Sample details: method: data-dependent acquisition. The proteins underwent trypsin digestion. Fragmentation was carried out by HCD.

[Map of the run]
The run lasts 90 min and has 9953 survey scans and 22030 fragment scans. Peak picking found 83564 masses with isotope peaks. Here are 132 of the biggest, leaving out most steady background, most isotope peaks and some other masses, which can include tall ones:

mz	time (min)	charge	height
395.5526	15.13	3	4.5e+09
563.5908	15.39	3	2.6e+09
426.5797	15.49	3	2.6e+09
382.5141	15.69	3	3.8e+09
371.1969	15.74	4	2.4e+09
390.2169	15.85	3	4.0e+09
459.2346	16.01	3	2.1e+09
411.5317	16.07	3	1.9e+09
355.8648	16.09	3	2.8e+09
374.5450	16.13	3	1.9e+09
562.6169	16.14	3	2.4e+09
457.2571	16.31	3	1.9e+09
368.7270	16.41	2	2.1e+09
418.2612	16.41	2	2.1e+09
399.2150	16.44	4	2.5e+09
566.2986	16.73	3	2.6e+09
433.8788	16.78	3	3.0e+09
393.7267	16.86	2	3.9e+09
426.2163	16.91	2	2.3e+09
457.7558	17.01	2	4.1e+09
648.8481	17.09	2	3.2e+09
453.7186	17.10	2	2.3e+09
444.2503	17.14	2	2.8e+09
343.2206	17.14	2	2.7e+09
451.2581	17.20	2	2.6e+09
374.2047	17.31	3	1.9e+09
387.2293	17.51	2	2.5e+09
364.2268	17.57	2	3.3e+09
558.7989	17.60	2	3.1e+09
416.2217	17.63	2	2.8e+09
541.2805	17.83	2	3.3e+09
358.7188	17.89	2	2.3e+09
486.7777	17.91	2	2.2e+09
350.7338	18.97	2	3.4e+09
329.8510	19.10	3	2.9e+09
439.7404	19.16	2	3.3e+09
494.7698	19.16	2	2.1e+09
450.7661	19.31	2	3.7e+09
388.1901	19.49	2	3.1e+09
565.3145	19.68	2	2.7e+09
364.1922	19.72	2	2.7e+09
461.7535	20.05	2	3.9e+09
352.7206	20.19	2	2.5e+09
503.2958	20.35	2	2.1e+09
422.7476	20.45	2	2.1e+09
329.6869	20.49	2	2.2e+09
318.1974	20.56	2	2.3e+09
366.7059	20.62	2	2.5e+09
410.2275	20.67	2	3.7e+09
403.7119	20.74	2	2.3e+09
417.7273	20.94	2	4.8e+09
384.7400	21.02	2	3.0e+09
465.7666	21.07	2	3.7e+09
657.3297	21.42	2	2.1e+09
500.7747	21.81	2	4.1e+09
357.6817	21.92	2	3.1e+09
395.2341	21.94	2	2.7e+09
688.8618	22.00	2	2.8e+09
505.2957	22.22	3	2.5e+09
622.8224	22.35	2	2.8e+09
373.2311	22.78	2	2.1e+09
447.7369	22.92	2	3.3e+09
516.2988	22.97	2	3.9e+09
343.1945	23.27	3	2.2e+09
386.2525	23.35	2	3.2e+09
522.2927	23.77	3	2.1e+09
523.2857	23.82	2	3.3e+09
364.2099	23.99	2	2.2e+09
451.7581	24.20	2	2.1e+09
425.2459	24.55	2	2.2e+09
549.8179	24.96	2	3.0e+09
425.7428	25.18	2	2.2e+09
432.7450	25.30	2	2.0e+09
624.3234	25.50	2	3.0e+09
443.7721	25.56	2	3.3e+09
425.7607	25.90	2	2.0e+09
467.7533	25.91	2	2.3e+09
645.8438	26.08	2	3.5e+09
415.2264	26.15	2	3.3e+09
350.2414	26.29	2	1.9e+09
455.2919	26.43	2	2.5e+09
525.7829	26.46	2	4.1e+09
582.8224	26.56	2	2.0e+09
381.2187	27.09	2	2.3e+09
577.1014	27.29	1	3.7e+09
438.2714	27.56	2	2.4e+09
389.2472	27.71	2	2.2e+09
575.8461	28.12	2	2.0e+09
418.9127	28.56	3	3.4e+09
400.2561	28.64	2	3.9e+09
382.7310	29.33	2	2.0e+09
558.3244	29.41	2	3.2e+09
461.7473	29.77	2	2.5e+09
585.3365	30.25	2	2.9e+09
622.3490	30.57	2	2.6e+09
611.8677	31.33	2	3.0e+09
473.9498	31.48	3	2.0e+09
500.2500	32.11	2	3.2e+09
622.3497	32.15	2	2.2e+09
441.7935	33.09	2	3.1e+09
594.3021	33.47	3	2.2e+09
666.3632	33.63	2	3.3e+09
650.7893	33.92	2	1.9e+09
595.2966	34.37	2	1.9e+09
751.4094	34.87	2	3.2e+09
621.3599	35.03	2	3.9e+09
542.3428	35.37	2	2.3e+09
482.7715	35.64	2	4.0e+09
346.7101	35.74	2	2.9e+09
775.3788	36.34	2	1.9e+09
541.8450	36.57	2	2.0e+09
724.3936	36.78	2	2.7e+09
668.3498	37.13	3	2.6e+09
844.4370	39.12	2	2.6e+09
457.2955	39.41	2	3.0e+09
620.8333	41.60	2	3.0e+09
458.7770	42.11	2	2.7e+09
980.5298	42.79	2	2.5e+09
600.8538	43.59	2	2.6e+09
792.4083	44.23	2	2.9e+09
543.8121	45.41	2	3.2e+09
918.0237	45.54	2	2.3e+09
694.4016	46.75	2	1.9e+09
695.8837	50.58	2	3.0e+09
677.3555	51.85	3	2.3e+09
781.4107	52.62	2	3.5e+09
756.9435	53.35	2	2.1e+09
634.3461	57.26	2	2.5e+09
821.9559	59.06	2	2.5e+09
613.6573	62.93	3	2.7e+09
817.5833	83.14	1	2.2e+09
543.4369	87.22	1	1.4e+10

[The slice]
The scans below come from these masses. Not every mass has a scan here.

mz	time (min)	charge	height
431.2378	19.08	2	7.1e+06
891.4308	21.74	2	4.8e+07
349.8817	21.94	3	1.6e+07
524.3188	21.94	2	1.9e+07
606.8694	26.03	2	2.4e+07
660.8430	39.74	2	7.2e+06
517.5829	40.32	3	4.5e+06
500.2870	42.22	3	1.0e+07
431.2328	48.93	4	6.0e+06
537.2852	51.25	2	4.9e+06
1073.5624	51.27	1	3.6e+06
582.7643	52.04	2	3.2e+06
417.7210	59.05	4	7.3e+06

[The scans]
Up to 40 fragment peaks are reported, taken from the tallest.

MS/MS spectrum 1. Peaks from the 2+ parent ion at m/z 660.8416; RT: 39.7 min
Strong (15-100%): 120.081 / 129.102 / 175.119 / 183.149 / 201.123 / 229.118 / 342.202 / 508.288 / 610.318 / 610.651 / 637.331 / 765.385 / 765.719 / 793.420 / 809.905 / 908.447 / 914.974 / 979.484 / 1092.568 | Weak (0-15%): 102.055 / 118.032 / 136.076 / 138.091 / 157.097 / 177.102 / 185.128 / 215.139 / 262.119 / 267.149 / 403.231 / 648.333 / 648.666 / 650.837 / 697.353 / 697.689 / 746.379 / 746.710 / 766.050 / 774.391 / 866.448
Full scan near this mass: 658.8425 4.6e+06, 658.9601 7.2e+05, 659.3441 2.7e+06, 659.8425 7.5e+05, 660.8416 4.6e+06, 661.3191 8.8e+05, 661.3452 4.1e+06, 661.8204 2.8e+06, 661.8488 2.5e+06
Ions assigned: 102.06 = imm. E; 129.10 = int(GV-CO); 136.08 = imm. Y; 157.10 = int(GV); 175.12 = y1; 185.13 = int(LA); 201.12 = a2; 229.12 = b2; 342.20 = b3; 508.29 = y4; 637.33 = y5; 793.42 = y7; 908.45 = y8; 979.48 = y9; 1092.57 = y10
First choice: VELADGVEGYLR 99%

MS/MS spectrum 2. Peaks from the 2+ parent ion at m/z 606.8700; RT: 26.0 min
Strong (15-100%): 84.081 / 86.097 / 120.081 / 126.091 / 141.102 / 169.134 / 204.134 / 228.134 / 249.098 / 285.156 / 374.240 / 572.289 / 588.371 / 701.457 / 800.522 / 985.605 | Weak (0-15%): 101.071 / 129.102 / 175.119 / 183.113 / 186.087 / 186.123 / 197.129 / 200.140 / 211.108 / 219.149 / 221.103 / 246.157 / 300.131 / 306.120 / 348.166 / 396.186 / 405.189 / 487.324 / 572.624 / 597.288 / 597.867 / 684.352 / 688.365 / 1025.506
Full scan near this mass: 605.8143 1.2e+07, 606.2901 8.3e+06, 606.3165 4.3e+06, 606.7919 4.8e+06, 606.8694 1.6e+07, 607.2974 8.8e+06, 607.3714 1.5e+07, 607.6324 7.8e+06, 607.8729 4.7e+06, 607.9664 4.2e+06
Ions assigned: 84.08 = imm. K-NH3; 86.10 = imm. L/I; 101.07 = imm. Q; 126.09 = imm. K(ac)-NH3; 129.10 = y1-H2O; 186.09 = int(GQ); 186.12 = y2-H2O; 200.14 = a2; 204.13 = y2; 211.11 = b2-NH3; 228.13 = b2; 285.16 = b3; 300.13 = int(NGQ); 374.24 = y3; 396.19 = b4-NH3; 487.32 = y4; 588.37 = y5; 597.87 = prec-H2O²⁺; 701.46 = y6; 800.52 = y7; 985.61 = y9
First choice: INGQVITIK[Acetyl]GK 90%

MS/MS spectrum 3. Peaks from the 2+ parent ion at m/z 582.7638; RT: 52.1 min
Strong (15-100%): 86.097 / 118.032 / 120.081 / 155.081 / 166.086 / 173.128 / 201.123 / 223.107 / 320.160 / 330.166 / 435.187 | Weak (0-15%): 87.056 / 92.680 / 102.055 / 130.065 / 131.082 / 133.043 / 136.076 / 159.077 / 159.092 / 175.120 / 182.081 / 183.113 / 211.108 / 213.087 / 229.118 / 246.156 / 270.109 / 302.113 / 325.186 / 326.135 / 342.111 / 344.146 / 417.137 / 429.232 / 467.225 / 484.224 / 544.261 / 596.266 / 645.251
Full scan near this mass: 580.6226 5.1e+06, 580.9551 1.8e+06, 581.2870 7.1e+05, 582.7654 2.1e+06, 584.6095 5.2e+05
Ions assigned: 86.10 = imm. L/I; 102.06 = imm. E; 120.08 = imm. F; 155.08 = int(PG); 159.09 = imm. W; 166.09 = y1; 173.13 = a2; 183.11 = b2-H2O; 201.12 = b2; 211.11 = int(EV-H2O); 213.09 = int(DP); 223.11 = y2; 229.12 = int(EV); 270.11 = int(DPG); 302.11 = int(DW); 320.16 = y3; 326.14 = int(EVD-H2O); 330.17 = b3; 344.15 = int(EVD); 417.14 = int(DWD); 429.23 = b4; 435.19 = y4; 544.26 = b5
First choice: SIEVDWDPGF 99%

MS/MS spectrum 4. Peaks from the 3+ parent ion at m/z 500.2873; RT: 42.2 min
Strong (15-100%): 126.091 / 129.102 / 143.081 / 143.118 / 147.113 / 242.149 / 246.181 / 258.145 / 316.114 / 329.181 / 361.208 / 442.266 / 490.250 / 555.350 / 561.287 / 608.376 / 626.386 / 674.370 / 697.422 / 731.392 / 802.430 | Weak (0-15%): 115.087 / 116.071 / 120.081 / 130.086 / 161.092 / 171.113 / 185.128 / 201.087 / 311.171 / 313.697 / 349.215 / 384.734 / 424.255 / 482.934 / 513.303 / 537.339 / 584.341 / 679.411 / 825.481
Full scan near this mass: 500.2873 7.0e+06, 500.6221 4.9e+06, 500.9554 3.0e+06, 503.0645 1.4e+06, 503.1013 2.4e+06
Ions assigned: 115.09 = int(AA-CO); 129.10 = y1-H2O; 130.09 = y1-NH3; 143.08 = int(AA); 143.12 = int(GI-CO); 147.11 = y1; 171.11 = int(GI); 185.13 = int(AI); 201.09 = int(AE); 242.15 = int(AGI); 246.18 = y2; 258.15 = b2; 311.17 = b3-H2O; 313.70 = b6²⁺; 316.11 = int(AED); 329.18 = b3; 349.22 = b7²⁺; 361.21 = y3; 384.73 = b8²⁺; 424.26 = b4-H2O; 442.27 = b4; 490.25 = y4; 537.34 = b5-H2O; 555.35 = b5; 561.29 = y5; 608.38 = b6-H2O; 626.39 = b6; 674.37 = y6; 679.41 = b7-H2O; 697.42 = b7; 731.39 = y7; 802.43 = y8; 825.48 = b9
First choice: [Acetyl]-SKAILAAAGIAEDVK 55%; alternatively SK[Acetyl]AILAAAGIAEDVK 25%
Positional isomers that this scan does not fully resolve.

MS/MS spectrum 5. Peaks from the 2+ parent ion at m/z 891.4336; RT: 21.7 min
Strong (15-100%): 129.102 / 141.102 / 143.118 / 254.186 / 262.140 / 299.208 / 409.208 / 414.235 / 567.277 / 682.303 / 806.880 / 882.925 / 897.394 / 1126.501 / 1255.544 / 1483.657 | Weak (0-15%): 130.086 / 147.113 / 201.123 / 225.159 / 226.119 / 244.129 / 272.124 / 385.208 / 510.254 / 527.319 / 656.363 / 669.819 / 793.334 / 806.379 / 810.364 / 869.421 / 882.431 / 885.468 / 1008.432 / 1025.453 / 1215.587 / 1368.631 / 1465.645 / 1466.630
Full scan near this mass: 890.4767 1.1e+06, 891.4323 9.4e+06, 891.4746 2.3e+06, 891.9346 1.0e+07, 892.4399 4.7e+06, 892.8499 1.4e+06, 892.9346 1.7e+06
Ions assigned: 129.10 = y1-H2O; 130.09 = y1-NH3; 143.12 = a1; 147.11 = y1; 244.13 = y2-H2O; 262.14 = y2; 299.21 = b2; 409.21 = y3; 414.24 = b3; 510.25 = y4; 527.32 = b4; 567.28 = y5; 656.36 = b5; 682.30 = y6; 793.33 = y7-NH3; 806.38 = y14²⁺; 806.88 = y14²⁺ isotope; 810.36 = y7; 882.43 = prec-H2O²⁺; 882.93 = prec-NH3²⁺; 885.47 = b7; 897.39 = y8; 1008.43 = y9-NH3; 1025.45 = y9; 1126.50 = y10; 1215.59 = b10; 1255.54 = y11; 1368.63 = y12; 1465.65 = y13-H2O; 1466.63 = y13-NH3; 1483.66 = y13
First choice: [Carbamidomethyl]-LKDLETQSQDGTFDK 80%

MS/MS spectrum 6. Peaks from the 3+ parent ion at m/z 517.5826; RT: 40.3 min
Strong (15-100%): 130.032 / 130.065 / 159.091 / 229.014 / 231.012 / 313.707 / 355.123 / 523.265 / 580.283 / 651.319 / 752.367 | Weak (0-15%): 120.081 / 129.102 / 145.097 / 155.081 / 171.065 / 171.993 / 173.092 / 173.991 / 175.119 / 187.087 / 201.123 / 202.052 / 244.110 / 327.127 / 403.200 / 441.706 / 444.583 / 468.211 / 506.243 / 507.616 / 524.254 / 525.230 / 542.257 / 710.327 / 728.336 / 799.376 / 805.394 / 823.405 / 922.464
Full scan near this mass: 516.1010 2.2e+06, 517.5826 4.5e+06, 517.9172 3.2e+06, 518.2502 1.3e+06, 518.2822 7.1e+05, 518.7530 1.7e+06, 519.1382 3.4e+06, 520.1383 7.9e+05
Ions assigned: 120.08 = imm. F; 145.10 = int(AT-CO); 155.08 = int(AT-H2O); 159.09 = imm. W; 173.09 = int(AT); 175.12 = y1; 244.11 = int(GW); 355.12 = b4-NH3; 403.20 = y9-H2O²⁺; 468.21 = b5-NH3; 523.27 = y5; 525.23 = b6-NH3; 542.26 = b6; 580.28 = y6; 651.32 = y7; 710.33 = b7-H2O; 728.34 = b7; 752.37 = y8; 799.38 = b8; 805.39 = y9-H2O; 823.41 = y9
First choice: QGN[Deamidated]ALGWATAGGSGFR 85%

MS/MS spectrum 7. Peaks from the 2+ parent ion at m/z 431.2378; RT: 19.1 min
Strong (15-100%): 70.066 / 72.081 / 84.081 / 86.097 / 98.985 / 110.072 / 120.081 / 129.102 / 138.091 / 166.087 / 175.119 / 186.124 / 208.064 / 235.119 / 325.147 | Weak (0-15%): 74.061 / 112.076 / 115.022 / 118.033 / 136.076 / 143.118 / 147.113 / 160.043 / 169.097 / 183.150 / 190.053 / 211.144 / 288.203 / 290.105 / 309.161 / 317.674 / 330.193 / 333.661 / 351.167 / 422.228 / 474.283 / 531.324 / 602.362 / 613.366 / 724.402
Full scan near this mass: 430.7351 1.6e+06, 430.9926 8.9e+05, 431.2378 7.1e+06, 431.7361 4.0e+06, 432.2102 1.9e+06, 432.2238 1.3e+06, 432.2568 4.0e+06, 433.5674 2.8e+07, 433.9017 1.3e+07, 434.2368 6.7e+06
Ions assigned: nothing assigned
First choice: none found

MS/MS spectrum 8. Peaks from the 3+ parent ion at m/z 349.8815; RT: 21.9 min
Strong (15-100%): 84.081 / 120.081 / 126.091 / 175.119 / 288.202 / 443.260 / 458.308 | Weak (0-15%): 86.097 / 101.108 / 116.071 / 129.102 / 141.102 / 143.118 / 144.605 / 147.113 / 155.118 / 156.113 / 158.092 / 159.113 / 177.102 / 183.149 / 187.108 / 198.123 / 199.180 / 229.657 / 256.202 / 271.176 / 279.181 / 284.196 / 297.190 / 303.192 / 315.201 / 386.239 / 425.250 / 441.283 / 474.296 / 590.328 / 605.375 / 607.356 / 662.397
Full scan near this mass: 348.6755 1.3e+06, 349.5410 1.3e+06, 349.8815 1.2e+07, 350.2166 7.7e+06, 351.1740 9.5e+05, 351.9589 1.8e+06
Ions assigned: 84.08 = imm. K-NH3; 86.10 = imm. L/I; 101.11 = a1; 120.08 = imm. F; 126.09 = imm. K(ac)-NH3; 143.12 = imm. K(ac); 144.61 = y2²⁺; 158.09 = y1-NH3; 159.11 = int(SV-CO); 175.12 = y1; 187.11 = int(SV); 198.12 = b2-H2O; 229.66 = y3²⁺; 256.20 = int(K[Acetyl]I-CO); 271.18 = y2-NH3; 284.20 = int(K[Acetyl]I); 288.20 = y2; 297.19 = b3-H2O; 303.19 = y4²⁺; 315.20 = b3; 386.24 = b4; 425.25 = b5-H2O; 441.28 = y3-NH3; 443.26 = b5; 458.31 = y3; 590.33 = b6; 605.38 = y4; 662.40 = y5
First choice: KSVAGFK[Acetyl]IR 90%

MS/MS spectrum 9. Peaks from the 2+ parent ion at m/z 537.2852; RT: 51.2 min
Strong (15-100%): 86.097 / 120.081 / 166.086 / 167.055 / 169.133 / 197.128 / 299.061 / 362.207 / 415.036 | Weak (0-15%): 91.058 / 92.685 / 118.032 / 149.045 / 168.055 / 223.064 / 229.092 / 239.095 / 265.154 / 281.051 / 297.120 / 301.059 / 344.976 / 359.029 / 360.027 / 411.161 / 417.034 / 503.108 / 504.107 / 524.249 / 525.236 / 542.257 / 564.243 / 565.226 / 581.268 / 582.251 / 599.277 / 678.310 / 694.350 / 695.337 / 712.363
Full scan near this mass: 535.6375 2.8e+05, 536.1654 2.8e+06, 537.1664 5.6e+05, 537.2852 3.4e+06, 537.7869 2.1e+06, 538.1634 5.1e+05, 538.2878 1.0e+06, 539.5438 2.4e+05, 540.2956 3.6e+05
Ions assigned: 86.10 = imm. L/I; 120.08 = imm. F; 166.09 = y1; 265.15 = y2; 297.12 = b3-H2O; 362.21 = y3; 411.16 = b4-H2O; 524.25 = b5-H2O; 542.26 = b5; 581.27 = b6-H2O; 582.25 = b6-NH3; 599.28 = b6; 694.35 = b7-H2O; 695.34 = b7-NH3; 712.36 = b7
First choice: EANNLGIPVF 99%

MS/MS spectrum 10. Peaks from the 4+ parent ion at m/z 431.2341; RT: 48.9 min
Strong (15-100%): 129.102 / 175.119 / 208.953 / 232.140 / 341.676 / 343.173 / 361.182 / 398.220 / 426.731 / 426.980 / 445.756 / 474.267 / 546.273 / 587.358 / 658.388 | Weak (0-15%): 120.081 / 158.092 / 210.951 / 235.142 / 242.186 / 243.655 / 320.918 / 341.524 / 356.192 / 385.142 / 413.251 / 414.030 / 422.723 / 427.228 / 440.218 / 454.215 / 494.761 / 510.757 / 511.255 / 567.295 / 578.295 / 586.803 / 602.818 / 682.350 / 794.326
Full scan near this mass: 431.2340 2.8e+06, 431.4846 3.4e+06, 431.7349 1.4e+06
Ions assigned: nothing assigned
First choice: unidentified

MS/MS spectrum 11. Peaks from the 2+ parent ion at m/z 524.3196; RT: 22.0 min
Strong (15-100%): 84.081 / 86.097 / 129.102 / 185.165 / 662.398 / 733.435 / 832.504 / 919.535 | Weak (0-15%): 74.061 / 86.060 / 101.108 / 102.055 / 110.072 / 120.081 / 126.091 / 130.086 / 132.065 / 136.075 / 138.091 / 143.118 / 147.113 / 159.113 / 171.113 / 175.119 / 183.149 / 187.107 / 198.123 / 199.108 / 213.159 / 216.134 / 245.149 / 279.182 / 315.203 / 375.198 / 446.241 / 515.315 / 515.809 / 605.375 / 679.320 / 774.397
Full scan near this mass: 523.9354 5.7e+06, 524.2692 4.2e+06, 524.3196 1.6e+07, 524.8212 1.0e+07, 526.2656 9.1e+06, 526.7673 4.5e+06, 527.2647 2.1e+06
The same neutral mass as scan 8, at another charge and at about the same time. Recurring here: scan 8's b3, y1, y4 and y5.
Ions assigned: 84.08 = imm. K-NH3; 86.10 = imm. L/I; 101.11 = a1; 120.08 = imm. F; 126.09 = imm. K(ac)-NH3; 143.12 = imm. K(ac); 175.12 = y1; 198.12 = b2-H2O; 199.11 = b2-NH3; 216.13 = b2; 315.20 = b3; 446.24 = int(AGFK[Acetyl]); 515.32 = prec-H2O²⁺; 515.81 = prec-NH3²⁺; 605.38 = y4; 662.40 = y5; 733.44 = y6; 832.50 = y7; 919.54 = y8
First choice: KSVAGFK[Acetyl]IR 90%

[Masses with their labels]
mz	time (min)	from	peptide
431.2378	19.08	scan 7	not assigned
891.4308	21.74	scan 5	[Carbamidomethyl]-LKDLETQSQDGTFDK (uncertain)
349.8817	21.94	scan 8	KSVAGFK[Acetyl]IR
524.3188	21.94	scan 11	KSVAGFK[Acetyl]IR
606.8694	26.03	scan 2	INGQVITIK[Acetyl]GK
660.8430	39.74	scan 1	VELADGVEGYLR
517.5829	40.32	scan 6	QGN[Deamidated]ALGWATAGGSGFR
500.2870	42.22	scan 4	[Acetyl]-SKAILAAAGIAEDVK (site uncertain)
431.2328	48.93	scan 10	not assigned
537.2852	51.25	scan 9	EANNLGIPVF
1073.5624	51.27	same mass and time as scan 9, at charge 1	EANNLGIPVF
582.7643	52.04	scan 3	SIEVDWDPGF
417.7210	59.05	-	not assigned